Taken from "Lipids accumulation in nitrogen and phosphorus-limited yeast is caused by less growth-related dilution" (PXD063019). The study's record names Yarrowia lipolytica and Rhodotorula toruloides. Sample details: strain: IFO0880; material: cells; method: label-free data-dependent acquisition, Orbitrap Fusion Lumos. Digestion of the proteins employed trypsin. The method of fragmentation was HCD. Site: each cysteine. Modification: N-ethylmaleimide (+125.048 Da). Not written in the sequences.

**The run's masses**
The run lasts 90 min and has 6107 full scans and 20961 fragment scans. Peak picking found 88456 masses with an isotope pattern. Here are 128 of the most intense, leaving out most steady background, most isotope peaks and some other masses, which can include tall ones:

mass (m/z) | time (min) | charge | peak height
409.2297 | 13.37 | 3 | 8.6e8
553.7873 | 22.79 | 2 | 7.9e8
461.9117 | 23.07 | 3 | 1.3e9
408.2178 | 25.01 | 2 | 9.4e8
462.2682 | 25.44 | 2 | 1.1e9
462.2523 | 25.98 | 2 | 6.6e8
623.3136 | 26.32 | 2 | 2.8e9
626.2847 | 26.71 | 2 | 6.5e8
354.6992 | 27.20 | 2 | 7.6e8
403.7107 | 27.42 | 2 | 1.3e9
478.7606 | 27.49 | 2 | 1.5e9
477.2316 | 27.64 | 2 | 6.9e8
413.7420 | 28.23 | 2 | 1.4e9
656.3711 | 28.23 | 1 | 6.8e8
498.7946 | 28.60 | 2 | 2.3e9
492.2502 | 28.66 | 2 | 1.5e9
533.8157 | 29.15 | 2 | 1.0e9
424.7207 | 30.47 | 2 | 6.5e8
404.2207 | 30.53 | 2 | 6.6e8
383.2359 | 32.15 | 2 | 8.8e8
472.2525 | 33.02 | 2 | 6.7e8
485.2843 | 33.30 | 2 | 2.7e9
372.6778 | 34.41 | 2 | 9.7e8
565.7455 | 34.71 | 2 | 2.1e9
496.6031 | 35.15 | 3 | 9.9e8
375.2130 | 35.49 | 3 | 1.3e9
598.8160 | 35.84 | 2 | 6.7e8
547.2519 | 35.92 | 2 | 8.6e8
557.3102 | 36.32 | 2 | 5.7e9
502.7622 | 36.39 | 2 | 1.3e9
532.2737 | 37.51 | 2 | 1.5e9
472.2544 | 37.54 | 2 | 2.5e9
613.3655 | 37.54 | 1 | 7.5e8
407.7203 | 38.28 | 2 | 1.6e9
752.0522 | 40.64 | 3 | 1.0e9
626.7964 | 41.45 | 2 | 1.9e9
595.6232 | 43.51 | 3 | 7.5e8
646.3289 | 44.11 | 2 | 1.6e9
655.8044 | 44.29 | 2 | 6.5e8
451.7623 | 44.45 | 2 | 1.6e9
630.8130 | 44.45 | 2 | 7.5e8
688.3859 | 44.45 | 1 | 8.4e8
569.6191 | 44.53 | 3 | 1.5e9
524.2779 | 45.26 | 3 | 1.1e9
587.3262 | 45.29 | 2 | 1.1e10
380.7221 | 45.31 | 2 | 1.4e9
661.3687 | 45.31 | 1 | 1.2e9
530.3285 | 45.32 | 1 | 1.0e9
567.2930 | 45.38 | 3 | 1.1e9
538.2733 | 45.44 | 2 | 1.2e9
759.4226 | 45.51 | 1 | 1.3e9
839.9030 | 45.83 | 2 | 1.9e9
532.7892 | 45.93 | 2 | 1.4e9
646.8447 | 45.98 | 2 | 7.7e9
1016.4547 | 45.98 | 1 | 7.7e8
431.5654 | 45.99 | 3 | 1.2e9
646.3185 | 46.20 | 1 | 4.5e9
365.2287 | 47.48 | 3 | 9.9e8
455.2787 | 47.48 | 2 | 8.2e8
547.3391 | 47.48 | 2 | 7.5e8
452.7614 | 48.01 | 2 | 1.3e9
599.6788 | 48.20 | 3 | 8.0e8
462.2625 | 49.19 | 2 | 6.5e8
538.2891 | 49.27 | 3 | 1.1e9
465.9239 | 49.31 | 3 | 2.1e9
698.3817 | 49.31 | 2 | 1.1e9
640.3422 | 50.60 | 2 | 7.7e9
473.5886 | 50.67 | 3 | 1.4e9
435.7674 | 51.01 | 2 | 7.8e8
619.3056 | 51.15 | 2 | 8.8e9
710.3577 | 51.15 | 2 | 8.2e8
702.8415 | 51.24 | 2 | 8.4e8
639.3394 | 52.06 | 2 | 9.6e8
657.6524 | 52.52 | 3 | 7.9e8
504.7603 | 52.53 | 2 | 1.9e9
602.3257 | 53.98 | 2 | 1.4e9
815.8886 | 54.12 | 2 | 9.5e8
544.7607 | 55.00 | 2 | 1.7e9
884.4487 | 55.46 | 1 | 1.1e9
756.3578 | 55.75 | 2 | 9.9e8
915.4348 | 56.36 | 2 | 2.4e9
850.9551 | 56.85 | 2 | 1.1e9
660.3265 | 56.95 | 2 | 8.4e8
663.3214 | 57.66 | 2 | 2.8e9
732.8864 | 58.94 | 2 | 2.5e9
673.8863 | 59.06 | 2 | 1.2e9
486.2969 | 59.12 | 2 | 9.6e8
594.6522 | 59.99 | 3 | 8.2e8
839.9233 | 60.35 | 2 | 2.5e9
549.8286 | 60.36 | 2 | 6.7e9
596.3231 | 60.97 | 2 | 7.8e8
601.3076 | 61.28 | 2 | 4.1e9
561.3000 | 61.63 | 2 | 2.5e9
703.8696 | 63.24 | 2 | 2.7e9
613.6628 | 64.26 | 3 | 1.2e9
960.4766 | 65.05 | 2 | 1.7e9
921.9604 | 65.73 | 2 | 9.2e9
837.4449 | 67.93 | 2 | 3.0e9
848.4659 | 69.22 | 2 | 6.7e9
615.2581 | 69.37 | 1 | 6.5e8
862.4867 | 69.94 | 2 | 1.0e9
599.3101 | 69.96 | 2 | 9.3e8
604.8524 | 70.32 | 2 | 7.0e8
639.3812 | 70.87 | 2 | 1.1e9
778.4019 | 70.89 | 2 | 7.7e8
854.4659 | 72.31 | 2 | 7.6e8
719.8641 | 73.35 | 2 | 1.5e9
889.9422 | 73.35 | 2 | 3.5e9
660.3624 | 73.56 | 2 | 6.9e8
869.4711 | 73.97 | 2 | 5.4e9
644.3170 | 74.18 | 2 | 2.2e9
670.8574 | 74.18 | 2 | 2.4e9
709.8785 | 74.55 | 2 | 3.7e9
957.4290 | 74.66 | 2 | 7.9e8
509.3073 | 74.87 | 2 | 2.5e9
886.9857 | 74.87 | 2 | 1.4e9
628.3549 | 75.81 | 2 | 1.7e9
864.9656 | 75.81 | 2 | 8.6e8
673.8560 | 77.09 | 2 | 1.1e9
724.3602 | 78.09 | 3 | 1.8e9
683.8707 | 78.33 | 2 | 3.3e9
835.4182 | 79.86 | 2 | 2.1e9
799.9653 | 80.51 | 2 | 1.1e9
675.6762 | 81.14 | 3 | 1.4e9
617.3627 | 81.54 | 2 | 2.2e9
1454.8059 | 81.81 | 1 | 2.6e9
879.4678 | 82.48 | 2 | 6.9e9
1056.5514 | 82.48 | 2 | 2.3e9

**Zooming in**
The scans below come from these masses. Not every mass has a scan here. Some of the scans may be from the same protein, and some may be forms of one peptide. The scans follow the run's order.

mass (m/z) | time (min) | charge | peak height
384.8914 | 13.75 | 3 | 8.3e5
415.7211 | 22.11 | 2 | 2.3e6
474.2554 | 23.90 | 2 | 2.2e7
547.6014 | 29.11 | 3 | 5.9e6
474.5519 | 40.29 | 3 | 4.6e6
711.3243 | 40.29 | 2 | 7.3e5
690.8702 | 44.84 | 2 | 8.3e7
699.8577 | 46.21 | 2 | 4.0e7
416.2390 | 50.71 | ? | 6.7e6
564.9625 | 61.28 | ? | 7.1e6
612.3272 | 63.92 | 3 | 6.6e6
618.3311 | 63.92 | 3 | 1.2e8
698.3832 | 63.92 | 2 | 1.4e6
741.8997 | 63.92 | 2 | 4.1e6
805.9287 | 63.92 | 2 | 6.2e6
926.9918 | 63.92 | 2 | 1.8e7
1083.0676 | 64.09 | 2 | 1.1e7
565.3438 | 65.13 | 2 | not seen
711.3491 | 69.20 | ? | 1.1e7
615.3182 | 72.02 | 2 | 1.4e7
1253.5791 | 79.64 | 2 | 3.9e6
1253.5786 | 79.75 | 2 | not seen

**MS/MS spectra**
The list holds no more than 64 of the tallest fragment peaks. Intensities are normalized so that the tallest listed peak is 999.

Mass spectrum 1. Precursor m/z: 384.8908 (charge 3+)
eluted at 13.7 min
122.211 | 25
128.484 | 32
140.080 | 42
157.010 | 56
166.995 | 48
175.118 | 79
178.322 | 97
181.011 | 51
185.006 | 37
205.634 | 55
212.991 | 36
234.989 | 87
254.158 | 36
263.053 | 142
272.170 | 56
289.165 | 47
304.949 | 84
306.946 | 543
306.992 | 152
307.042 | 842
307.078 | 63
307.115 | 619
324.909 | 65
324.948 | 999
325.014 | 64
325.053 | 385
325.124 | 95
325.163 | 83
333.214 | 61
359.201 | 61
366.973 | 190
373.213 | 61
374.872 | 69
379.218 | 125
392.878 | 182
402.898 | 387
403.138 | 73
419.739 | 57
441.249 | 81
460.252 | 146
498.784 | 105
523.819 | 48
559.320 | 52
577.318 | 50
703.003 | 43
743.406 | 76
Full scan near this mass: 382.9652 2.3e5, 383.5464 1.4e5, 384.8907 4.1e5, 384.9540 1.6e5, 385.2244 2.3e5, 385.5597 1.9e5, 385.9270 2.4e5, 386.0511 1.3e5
Peak assignments: y1+ 175.118, y2+ 272.170, y3+ 359.201, y4+ 460.252, y5+ 559.320, y7+ 743.406, b2+ 254.158, b3++ 205.634, b8++ 441.249, b5-NH3+ 577.318, b5-NH3++ 289.165, p-NH3+++ 379.218
Possible identities:
1. PRRPSVTSPR, 90%

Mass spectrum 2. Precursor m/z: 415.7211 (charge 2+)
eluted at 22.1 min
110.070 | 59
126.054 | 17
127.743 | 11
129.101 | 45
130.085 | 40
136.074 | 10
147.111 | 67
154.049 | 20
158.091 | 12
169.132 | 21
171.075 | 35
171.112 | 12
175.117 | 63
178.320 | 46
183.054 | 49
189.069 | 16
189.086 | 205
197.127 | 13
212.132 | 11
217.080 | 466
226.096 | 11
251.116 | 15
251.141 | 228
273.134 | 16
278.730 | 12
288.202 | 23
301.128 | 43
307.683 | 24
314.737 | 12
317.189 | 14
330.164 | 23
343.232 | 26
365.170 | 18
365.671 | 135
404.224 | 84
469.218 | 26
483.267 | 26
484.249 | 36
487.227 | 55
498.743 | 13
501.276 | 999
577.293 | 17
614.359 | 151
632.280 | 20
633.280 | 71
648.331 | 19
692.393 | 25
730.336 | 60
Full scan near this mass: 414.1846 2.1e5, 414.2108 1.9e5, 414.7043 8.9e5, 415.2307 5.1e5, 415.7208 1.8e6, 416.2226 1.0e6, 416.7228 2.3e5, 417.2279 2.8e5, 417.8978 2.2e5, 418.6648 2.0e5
Peak assignments: y1+ 175.117, y3+ 317.189, y4+ 404.224, y5+ 501.276, y5++ 251.141, y6+ 614.359, y6++ 307.683, b2+ 217.080, b3+ 330.164, y1-NH3+ 158.091, y5-H2O+ 483.267, y5-NH3+ 484.249, a2+ 189.086
Possible identities:
1. SEIPSAAR, 99%

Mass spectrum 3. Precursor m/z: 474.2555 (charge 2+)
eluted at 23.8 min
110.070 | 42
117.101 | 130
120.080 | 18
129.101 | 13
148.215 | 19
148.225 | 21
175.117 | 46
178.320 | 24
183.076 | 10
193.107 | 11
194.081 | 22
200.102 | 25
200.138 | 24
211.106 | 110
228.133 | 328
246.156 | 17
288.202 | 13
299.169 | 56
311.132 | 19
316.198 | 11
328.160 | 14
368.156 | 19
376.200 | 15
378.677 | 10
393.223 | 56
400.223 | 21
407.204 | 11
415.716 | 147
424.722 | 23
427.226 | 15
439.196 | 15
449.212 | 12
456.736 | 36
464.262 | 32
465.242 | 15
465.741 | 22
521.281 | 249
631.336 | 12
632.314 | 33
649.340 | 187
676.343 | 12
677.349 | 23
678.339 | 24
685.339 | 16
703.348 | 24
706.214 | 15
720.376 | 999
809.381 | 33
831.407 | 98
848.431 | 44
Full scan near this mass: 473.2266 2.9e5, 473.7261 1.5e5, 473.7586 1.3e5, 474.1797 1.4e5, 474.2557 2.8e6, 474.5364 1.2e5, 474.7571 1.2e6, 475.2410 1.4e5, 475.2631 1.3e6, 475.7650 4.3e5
Peak assignments: y1+ 175.117, y2+ 246.156, y3+ 393.223, y4+ 464.262, y5+ 521.281, y6+ 649.340, y7+ 720.376, y8+ 848.431, y8++ 424.722, b2+ 228.133, b3+ 299.169, b4+ 427.226, y3-NH3+ 376.200, y6-NH3+ 632.314, y7-NH3+ 703.348, y8-NH3+ 831.407, b2-NH3+ 211.106, b7-NH3+ 685.339, a2+ 200.138, p-NH3++ 465.741, int(QA) 200.102, int(QAQ) 328.160, imm F 120.080
Possible identities:
1. VQAQGAFAR, 99%

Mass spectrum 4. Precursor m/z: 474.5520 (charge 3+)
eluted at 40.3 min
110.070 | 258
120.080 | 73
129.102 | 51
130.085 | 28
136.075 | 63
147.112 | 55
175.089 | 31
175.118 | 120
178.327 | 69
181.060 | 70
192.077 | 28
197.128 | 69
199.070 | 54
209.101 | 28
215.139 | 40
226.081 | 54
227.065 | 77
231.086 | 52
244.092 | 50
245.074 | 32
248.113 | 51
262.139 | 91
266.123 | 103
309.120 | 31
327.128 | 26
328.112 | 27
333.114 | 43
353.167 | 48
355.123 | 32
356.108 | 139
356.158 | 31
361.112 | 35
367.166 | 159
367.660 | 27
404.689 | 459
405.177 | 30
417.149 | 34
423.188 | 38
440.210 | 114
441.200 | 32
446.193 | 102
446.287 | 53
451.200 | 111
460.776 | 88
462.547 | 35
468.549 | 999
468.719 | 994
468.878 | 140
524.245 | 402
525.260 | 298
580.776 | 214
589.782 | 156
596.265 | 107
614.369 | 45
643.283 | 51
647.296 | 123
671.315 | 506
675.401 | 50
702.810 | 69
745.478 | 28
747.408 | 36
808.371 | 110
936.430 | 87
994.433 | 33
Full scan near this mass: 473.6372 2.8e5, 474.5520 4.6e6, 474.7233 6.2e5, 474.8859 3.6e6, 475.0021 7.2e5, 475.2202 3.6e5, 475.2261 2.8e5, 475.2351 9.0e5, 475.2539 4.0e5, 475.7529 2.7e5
Peak assignments: y1+ 175.118, y4+ 524.245, y5+ 671.315, y6+ 808.371, y6++ 404.689, y7++ 440.210, y8+ 936.430, y8++ 468.719, y9++ 525.260, y10++ 589.782, y11++ 647.296, b2+ 244.092, y10-H2O++ 580.776, b2-H2O+ 226.081, b2-NH3+ 227.065, b3-H2O+ 355.123, b3-NH3+ 356.108, b6-H2O+ 596.265, b7-H2O++ 367.166, b7-NH3++ 367.660, p-H2O+++ 468.549, p-NH3+++ 468.878, int(AH) 209.101, int(DE) 245.074, int(GAH) 266.123, imm H 110.070, imm F 120.080, imm Y 136.075
Possible identities:
1. QDEIGAHFGYER, 99%

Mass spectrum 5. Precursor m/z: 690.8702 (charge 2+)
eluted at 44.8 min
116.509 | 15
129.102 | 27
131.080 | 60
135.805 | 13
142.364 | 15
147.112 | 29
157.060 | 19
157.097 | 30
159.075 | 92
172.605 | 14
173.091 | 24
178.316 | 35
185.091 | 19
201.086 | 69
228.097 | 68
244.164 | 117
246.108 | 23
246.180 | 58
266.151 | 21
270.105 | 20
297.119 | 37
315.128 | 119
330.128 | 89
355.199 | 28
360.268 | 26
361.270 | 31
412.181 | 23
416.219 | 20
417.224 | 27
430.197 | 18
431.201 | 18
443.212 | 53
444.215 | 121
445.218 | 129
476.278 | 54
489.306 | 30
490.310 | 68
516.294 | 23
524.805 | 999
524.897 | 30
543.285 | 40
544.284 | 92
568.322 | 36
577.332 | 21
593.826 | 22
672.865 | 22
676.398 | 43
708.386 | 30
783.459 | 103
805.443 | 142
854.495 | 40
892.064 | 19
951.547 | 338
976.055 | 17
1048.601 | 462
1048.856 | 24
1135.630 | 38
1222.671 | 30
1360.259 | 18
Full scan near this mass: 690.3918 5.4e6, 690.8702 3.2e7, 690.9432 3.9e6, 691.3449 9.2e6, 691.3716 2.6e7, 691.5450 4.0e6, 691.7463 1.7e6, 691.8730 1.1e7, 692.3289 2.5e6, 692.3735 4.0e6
Peak assignments: y1+ 147.112, y2+ 244.164, y7+ 783.459, y8+ 854.495, y9+ 951.547, y9++ 476.278, y10+ 1048.601, y10++ 524.805, y11+ 1135.630, y11++ 568.322, y12+ 1222.671, b2+ 159.075, b3+ 246.108, b5+ 430.197, y1-H2O+ 129.102, y3-H2O+ 355.199, y10-NH3++ 516.294, b3-H2O+ 228.097, b4-H2O+ 315.128, b5-H2O+ 412.181, a2+ 131.080, int(SP-CO) 157.097, int(SP) 185.091, int(PPA) 266.151, int(PPAPTL) 577.332
Possible identities:
1. SASSPPAPTLVEPK, 99%

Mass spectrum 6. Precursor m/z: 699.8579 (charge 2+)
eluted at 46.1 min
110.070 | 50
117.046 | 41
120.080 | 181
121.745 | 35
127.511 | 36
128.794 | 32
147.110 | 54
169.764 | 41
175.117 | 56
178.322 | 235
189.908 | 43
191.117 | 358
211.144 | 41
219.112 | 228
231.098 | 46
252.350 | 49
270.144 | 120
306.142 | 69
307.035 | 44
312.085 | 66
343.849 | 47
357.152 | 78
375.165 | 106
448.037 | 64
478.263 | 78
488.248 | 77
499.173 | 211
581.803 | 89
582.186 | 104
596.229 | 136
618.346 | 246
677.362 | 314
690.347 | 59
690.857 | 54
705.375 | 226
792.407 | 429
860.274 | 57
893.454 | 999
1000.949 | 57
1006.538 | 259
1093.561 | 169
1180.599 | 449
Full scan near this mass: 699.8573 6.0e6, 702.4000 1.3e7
Peak assignments: y1+ 147.110, y6+ 618.346, y7+ 705.375, y8+ 792.407, y9+ 893.454, y10+ 1006.538, y11+ 1093.561, y12+ 1180.599, b2+ 219.112, b3+ 306.142, y12-H2O++ 581.803, b4-H2O+ 375.165, b5-H2O+ 488.248, a2+ 191.117, p-H2O++ 690.857, imm F 120.080
Possible identities:
1. AFSSLTSSPSSSLK, 99%

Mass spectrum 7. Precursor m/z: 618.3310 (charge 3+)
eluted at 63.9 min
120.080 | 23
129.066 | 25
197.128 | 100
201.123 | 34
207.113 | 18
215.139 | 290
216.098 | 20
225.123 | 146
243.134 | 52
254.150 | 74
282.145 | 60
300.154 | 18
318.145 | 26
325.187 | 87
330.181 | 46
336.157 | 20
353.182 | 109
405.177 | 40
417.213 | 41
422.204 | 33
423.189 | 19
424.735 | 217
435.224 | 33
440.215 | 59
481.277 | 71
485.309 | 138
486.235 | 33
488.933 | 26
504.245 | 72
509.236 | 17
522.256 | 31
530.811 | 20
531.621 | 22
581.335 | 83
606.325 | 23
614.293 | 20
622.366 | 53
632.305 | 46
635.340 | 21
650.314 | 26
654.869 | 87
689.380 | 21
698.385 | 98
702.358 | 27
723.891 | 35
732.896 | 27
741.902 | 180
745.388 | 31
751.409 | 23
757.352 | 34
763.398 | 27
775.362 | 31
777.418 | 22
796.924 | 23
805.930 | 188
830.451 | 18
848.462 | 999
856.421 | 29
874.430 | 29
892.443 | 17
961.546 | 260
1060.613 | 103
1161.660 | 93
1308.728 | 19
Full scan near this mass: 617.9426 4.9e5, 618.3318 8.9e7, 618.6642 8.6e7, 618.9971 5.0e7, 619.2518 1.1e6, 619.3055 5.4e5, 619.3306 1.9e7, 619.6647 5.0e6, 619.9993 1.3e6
Peak assignments: y4+ 485.309, y5+ 622.366, y6+ 751.409, y7+ 848.462, y7++ 424.735, y8+ 961.546, y8++ 481.277, y9+ 1060.613, y9++ 530.811, y10+ 1161.660, y10++ 581.335, y11+ 1308.728, y11++ 654.869, y12++ 698.385, y13++ 741.902, y14++ 777.418, y15++ 805.930, b2+ 243.134, b3+ 300.154, b9+ 892.443, y7-H2O+ 830.451, y12-H2O++ 689.380, y13-H2O++ 732.896, y15-H2O++ 796.924, b2-H2O+ 225.123, b3-H2O+ 282.145, b4-H2O+ 353.182, b5-H2O+ 440.215, b8-H2O+ 775.362, b9-H2O+ 874.430, a2+ 215.139, int(GA) 129.066, int(TV) 201.123, int(GAS) 216.098, int(SFT-H2O) 318.145, int(SFT) 336.157, int(SSFT) 423.189, int(SFTV) 435.224, int(PEHPQL) 702.358, imm F 120.080
Possible identities:
1. ELGASSFTVIPEHPQLK, 99%

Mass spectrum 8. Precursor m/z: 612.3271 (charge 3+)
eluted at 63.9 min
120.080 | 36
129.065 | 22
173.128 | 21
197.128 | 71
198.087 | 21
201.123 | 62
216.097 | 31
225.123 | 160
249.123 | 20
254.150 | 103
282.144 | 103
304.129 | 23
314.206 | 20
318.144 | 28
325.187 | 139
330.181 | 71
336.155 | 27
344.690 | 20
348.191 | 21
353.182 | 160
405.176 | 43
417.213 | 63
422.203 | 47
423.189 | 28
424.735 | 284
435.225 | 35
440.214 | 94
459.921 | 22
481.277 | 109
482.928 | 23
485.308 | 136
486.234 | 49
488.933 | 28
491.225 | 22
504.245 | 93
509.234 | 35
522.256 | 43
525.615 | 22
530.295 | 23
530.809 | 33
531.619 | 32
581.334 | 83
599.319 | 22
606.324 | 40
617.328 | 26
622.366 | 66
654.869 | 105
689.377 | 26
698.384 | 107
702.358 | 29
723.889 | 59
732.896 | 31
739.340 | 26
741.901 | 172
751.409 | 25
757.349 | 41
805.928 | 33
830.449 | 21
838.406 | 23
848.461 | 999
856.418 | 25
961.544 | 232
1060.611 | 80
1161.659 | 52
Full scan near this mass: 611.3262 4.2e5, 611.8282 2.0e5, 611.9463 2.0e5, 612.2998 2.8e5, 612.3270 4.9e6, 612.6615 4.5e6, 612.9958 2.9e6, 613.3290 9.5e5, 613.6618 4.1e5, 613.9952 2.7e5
Against scan 7, this peptide measures about 18.01 Da lighter. Recurring here: that scan's y9+, y9++, y10+, y10++, y11++, y12++, y13++ and y15++. Moved by the same mass: scan 7's b2+ to 225.123, b3+ to 282.144.
Peak assignments: y4+ 485.308, y5+ 622.366, y6+ 751.409, y7+ 848.461, y7++ 424.735, y8+ 961.544, y8++ 481.277, y9+ 1060.611, y9++ 530.809, y10+ 1161.659, y10++ 581.334, y11++ 654.869, y12++ 698.384, y13++ 741.901, y15++ 805.928, b2+ 225.123, b3+ 282.144, b4+ 353.182, b5+ 440.214, y7-H2O+ 830.449, y12-H2O++ 689.377, y13-H2O++ 732.896, b5-H2O+ 422.203, b6-H2O+ 509.234, b8-H2O+ 757.349, b9-H2O+ 856.418, a2+ 197.128, a3+ 254.150, a4+ 325.187, p-H2O+++ 606.324, int(GA) 129.065, int(TV-CO) 173.128, int(GAS-H2O) 198.087, int(TV) 201.123, int(GAS) 216.097, int(FT) 249.123, int(TVI) 314.206, int(SFT-H2O) 318.144, int(FTV-H2O) 330.181, int(SFT) 336.155, int(FTV) 348.191, int(SSFT) 423.189, int(SFTV) 435.225, int(PEHPQL) 702.358, imm F 120.080
Possible identities:
1. (-18.01)-ELGASSFTVIPEHPQLK, 75%

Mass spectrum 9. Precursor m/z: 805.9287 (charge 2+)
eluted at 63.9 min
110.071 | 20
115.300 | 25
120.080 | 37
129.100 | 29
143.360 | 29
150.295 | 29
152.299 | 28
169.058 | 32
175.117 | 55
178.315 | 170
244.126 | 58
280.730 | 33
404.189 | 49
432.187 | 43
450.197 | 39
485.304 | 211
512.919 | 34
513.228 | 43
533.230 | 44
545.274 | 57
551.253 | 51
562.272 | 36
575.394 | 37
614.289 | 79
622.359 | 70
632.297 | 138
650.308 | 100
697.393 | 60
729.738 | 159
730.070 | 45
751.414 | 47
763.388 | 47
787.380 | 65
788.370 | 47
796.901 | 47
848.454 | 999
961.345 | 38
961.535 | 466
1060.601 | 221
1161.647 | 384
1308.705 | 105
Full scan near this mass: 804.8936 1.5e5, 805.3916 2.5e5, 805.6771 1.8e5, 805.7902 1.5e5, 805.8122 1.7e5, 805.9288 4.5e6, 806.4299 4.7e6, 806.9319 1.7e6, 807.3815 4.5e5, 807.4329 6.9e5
Relative to scan 7, this peptide measures about 242.13 Da lighter. The two peak together, so the shorter may have broken off the longer in the ion source. The peaks in common include scan 7's y4+, y5+, y6+, y7+, y8+, y9+, y10+ and y11+. Shifted by that mass: that scan's b9+ to 650.308 (b7+ here).
Peak assignments: y4+ 485.304, y5+ 622.359, y6+ 751.414, y7+ 848.454, y8+ 961.535, y9+ 1060.601, y10+ 1161.647, y11+ 1308.705, b5+ 450.197, b7+ 650.308, b8+ 763.388, y1-H2O+ 129.100, b5-H2O+ 432.187, b6-H2O+ 533.230, b7-H2O+ 632.297, imm H 110.071, imm F 120.080
Possible identities:
1. GASSFTVIPEHPQLK, 99%

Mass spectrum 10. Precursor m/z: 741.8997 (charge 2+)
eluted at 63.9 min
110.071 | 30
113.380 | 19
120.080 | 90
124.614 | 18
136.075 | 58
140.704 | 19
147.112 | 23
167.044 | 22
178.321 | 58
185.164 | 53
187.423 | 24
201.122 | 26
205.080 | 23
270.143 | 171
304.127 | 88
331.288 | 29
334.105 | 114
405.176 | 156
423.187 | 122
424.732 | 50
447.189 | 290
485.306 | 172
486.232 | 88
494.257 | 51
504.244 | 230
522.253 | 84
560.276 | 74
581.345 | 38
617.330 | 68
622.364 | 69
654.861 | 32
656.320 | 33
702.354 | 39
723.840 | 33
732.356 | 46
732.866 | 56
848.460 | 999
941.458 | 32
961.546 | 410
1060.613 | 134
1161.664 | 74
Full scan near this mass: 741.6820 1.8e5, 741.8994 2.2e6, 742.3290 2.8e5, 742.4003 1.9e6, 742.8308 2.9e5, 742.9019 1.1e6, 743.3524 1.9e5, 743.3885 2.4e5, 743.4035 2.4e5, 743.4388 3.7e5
Compared with scan 9, this peptide measures about 128.06 Da lighter. The two peak together, so the shorter may have broken off the longer in the ion source. The peaks in common include that scan's y4+, y5+, y7+, y8+, y9+ and y10+. Moved by the same mass: that scan's b7+ to 522.253 (b5+ here).
Peak assignments: y1+ 147.112, y4+ 485.306, y5+ 622.364, y7+ 848.460, y7++ 424.732, y8+ 961.546, y9+ 1060.613, y10+ 1161.664, y11++ 654.861, b4+ 423.187, b5+ 522.253, b3-H2O+ 304.127, b4-H2O+ 405.176, b5-H2O+ 504.244, b6-H2O+ 617.330, a5+ 494.257, int(TV) 201.122, int(PEHPQL) 702.354, imm H 110.071, imm F 120.080
Possible identities:
1. SSFTVIPEHPQLK, 99%

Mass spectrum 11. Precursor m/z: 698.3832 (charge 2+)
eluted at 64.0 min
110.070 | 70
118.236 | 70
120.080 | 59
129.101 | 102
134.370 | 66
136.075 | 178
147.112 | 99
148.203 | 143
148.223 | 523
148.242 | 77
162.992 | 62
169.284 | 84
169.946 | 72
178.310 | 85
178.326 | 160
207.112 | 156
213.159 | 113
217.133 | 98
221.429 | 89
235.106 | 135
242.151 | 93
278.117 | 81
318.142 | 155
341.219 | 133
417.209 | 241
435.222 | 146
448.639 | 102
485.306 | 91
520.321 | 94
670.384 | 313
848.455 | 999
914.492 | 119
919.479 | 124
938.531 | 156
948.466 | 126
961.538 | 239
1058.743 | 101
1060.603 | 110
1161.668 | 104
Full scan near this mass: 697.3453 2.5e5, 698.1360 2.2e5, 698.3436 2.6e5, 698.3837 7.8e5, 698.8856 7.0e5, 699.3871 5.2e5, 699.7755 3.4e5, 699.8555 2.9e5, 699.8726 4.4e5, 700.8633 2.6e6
Relative to scan 10, the neutral mass is about 87.03 Da lighter. The two peak together, so the shorter may have broken off the longer in the ion source. The peaks in common include that scan's y1+, y4+, y7+, y8+, y9+ and y10+. Shifted by that mass: that scan's b5+ to 435.222 (b4+ here).
Peak assignments: y1+ 147.112, y4+ 485.306, y7+ 848.455, y8+ 961.538, y9+ 1060.603, y10+ 1161.668, b2+ 235.106, b4+ 435.222, y1-H2O+ 129.101, b3-H2O+ 318.142, b4-H2O+ 417.209, a2+ 207.112, int(VI) 213.159, imm H 110.070, imm F 120.080
Possible identities:
1. SFTVIPEHPQLK, 99%

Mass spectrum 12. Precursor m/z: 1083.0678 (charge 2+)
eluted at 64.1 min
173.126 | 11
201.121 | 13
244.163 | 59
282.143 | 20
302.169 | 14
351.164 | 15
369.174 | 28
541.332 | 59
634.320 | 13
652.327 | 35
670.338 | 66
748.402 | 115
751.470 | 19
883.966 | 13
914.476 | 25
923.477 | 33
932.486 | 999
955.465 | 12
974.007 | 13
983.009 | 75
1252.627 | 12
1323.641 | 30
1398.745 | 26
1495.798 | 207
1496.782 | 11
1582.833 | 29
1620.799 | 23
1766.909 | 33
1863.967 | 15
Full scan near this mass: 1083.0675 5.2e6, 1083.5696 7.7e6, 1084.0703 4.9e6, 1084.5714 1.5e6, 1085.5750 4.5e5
Peak assignments: y2+ 244.163, y5+ 541.332, y7+ 751.470, y14+ 1398.745, y15+ 1495.798, y15++ 748.402, y16+ 1582.833, y18+ 1766.909, y18++ 883.966, y19+ 1863.967, y19++ 932.486, y20++ 983.009, b2+ 201.121, b3+ 302.169, b7+ 670.338, y19-H2O++ 923.477, y20-H2O++ 974.007, b7-H2O+ 652.327, a2+ 173.126, int(PPS) 282.143, int(PPSS) 369.174
Possible identities:
1. SLTPPSSPPSSTTSSPLPSLPK, 90%

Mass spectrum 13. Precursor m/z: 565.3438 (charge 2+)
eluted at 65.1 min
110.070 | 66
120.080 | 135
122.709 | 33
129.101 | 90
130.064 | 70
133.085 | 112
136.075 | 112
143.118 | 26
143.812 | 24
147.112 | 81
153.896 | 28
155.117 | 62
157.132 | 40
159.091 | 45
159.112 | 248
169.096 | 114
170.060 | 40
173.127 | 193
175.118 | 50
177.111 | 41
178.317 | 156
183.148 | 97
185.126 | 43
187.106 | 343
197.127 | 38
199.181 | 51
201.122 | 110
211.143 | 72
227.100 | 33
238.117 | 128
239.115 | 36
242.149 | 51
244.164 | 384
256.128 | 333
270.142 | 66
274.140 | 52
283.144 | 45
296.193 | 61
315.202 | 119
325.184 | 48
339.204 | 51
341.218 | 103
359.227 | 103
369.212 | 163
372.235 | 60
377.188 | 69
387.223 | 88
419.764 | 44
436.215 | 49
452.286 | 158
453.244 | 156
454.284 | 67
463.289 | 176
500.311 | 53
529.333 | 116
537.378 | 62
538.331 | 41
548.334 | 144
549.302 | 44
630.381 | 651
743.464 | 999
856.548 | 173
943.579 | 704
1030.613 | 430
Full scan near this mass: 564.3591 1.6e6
Peak assignments: y1+ 147.112, y2+ 244.164, y3+ 315.202, y5+ 529.333, y6+ 630.381, y7+ 743.464, y7++ 372.235, y8+ 856.548, y9+ 943.579, y10+ 1030.613, b2+ 187.106, b3+ 274.140, b4+ 387.223, b5+ 500.311, y1-H2O+ 129.101, y9-H2O++ 463.289, b2-H2O+ 169.096, b3-H2O+ 256.128, b4-H2O+ 369.212, a2+ 159.112, a4+ 359.227, int(LA-CO) 157.132, int(SI-CO) 173.127, int(LA) 185.126, int(SI) 201.122
Possible identities:
1. VSSILTTLAPK, 99%

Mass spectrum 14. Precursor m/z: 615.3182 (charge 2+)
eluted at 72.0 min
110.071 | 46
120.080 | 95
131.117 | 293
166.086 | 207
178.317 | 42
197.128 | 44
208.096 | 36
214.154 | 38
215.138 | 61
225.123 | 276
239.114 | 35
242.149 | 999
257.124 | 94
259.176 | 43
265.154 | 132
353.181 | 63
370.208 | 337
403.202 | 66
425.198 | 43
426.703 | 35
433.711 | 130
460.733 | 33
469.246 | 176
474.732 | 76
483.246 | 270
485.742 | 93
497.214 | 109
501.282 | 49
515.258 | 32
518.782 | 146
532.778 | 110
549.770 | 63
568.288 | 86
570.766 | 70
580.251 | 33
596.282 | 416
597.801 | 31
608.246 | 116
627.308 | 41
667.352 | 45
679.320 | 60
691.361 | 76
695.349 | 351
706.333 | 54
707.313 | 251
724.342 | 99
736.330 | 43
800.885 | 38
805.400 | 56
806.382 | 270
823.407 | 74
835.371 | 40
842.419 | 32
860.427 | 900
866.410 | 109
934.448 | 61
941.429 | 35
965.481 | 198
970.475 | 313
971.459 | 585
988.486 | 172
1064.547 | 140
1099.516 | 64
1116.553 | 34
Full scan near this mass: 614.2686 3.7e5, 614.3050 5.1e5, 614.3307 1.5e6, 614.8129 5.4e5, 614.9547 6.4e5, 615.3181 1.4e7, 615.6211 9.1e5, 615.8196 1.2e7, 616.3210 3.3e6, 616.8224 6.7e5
Peak assignments: y1+ 166.086, y2+ 265.154, y4+ 501.282, y7+ 860.427, y8+ 988.486, y9+ 1116.553, b2+ 242.149, b3+ 370.208, b7+ 866.410, b7++ 433.711, b8+ 965.481, b8++ 483.246, b9+ 1064.547, b9++ 532.778, y7-H2O+ 842.419, y8-H2O+ 970.475, y8-NH3+ 971.459, y8-H2O++ 485.742, y9-NH3+ 1099.516, y9-H2O++ 549.770, b2-NH3+ 225.123, b3-NH3+ 353.181, b7-NH3++ 425.198, b8-NH3++ 474.732, a2+ 214.154, int(QQ) 257.124, int(PFDH) 497.214, int(PFDHV) 596.282, int(PFDHVV) 695.349, imm H 110.071, imm F 120.080
Possible identities:
1. LQQPFDHVVF, 99%

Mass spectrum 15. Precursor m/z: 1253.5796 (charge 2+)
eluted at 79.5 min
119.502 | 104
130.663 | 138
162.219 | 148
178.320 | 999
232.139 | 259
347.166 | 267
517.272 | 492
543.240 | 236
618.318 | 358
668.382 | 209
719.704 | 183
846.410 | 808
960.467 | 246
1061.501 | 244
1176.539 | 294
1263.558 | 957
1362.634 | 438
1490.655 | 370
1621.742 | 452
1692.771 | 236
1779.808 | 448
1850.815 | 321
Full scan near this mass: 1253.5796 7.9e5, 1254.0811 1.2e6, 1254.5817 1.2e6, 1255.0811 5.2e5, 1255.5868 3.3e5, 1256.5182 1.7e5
Peak assignments: y2+ 232.139, y3+ 347.166, y5+ 517.272, y6+ 618.318, y8+ 846.410, y9+ 960.467, y10+ 1061.501, y11+ 1176.539, y12+ 1263.558, y13+ 1362.634, y15+ 1621.742, y16+ 1692.771, y17+ 1779.808, y18+ 1850.815, b5+ 543.240
Possible identities:
1. INAEDIASAMQVSDTNPMTGIDGR, 99%

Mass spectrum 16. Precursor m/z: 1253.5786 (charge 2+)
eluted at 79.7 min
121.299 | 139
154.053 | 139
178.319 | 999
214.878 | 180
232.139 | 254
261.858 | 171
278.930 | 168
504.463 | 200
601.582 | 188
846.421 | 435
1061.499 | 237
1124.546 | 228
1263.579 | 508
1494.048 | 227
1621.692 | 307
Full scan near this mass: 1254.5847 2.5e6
The same precursor as scan 15 and at about the same time. The peaks in common include that scan's y2+, y8+, y10+ and y12+.
Peak assignments: y2+ 232.139, y8+ 846.421, y10+ 1061.499, y12+ 1263.579
Possible identities:
1. INAEDIASAMQVSDTNPMTGIDGR, 60%

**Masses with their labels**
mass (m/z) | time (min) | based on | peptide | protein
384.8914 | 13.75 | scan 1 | PRRPSVTSPR | FGENESH: predicted gene_8.231 protein (A0A0K3CJ44)
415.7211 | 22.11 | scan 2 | SEIPSAAR | FGENESH: predicted gene_8.231 protein (A0A0K3CJ44)
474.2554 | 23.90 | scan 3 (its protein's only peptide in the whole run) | VQAQGAFAR | BY PROTMAP: gi|472582869|gb|EMS20540.1| 26S proteasome regulatory subunit N9 [Rhodosporidium toruloides NP11] gi|647402130|emb|CDR48438.1| RHTO0S17e03620g1_1 [Rhodosporidium toruloides] (A0A0K3CPD0) (rests on one peptide)
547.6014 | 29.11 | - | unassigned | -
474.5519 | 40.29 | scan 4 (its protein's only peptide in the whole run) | QDEIGAHFGYER | HTH CENPB-type domain-containing protein (A0A0K3CNR3) (rests on one peptide)
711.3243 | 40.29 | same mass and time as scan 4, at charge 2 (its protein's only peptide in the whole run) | QDEIGAHFGYER | HTH CENPB-type domain-containing protein (A0A0K3CNR3) (rests on one peptide)
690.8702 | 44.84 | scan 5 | SASSPPAPTLVEPK | FGENESH: predicted gene_8.231 protein (A0A0K3CJ44)
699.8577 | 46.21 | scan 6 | AFSSLTSSPSSSLK | Folylpolyglutamate synthase (A0A2T0A8V6)
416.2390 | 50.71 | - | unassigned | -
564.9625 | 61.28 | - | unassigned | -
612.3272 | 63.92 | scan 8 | (-18.01)-ELGASSFTVIPEHPQLK (uncertain) | Folylpolyglutamate synthase (A0A2T0A8V6), if the peptide is right
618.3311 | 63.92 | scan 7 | ELGASSFTVIPEHPQLK | Folylpolyglutamate synthase (A0A2T0A8V6)
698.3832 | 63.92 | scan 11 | SFTVIPEHPQLK | Folylpolyglutamate synthase (A0A2T0A8V6)
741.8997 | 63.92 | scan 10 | SSFTVIPEHPQLK | Folylpolyglutamate synthase (A0A2T0A8V6)
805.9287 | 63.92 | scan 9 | GASSFTVIPEHPQLK | Folylpolyglutamate synthase (A0A2T0A8V6)
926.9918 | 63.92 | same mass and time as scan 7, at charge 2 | ELGASSFTVIPEHPQLK | Folylpolyglutamate synthase (A0A2T0A8V6)
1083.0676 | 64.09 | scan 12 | SLTPPSSPPSSTTSSPLPSLPK | Folylpolyglutamate synthase (A0A2T0A8V6)
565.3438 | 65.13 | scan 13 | VSSILTTLAPK | Folylpolyglutamate synthase (A0A2T0A8V6)
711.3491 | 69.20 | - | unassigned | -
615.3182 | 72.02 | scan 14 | LQQPFDHVVF | Folylpolyglutamate synthase (A0A2T0A8V6)
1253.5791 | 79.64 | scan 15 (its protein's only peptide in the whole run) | INAEDIASAMQVSDTNPMTGIDGR | BY PROTMAP: gi|472582552|gb|EMS20230.1| fungal protein [Rhodosporidium toruloides NP11] gi|647399128|emb|CDR43614.1| RHTO0S08e03510g1_1 [Rhodosporidium toruloides] (A0A0K3CIF0) (rests on one peptide)
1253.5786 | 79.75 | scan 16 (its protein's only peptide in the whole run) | INAEDIASAMQVSDTNPMTGIDGR (uncertain) | BY PROTMAP: gi|472582552|gb|EMS20230.1| fungal protein [Rhodosporidium toruloides NP11] gi|647399128|emb|CDR43614.1| RHTO0S08e03510g1_1 [Rhodosporidium toruloides] (A0A0K3CIF0), if the peptide is right (rests on one peptide)

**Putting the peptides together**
- Scans 1, 2 and 5: 3 peptides of FGENESH: predicted gene_8.231 protein (FGENESH: predicted gene_8.231, A0A0K3CJ44). These scans cover residues 103-116, 510-519 and 984-991 of its 1976 residues.
- Scans 6, 7, 9, 10, 11, 12, 13 and 14: 8 peptides of Folylpolyglutamate synthase (AAT19DRAFT_14803, A0A2T0A8V6). These scans cover residues 94-104, 257-273, 310-331, 438-447 and 484-497 of its 548 residues. Scan 8 may belong here too.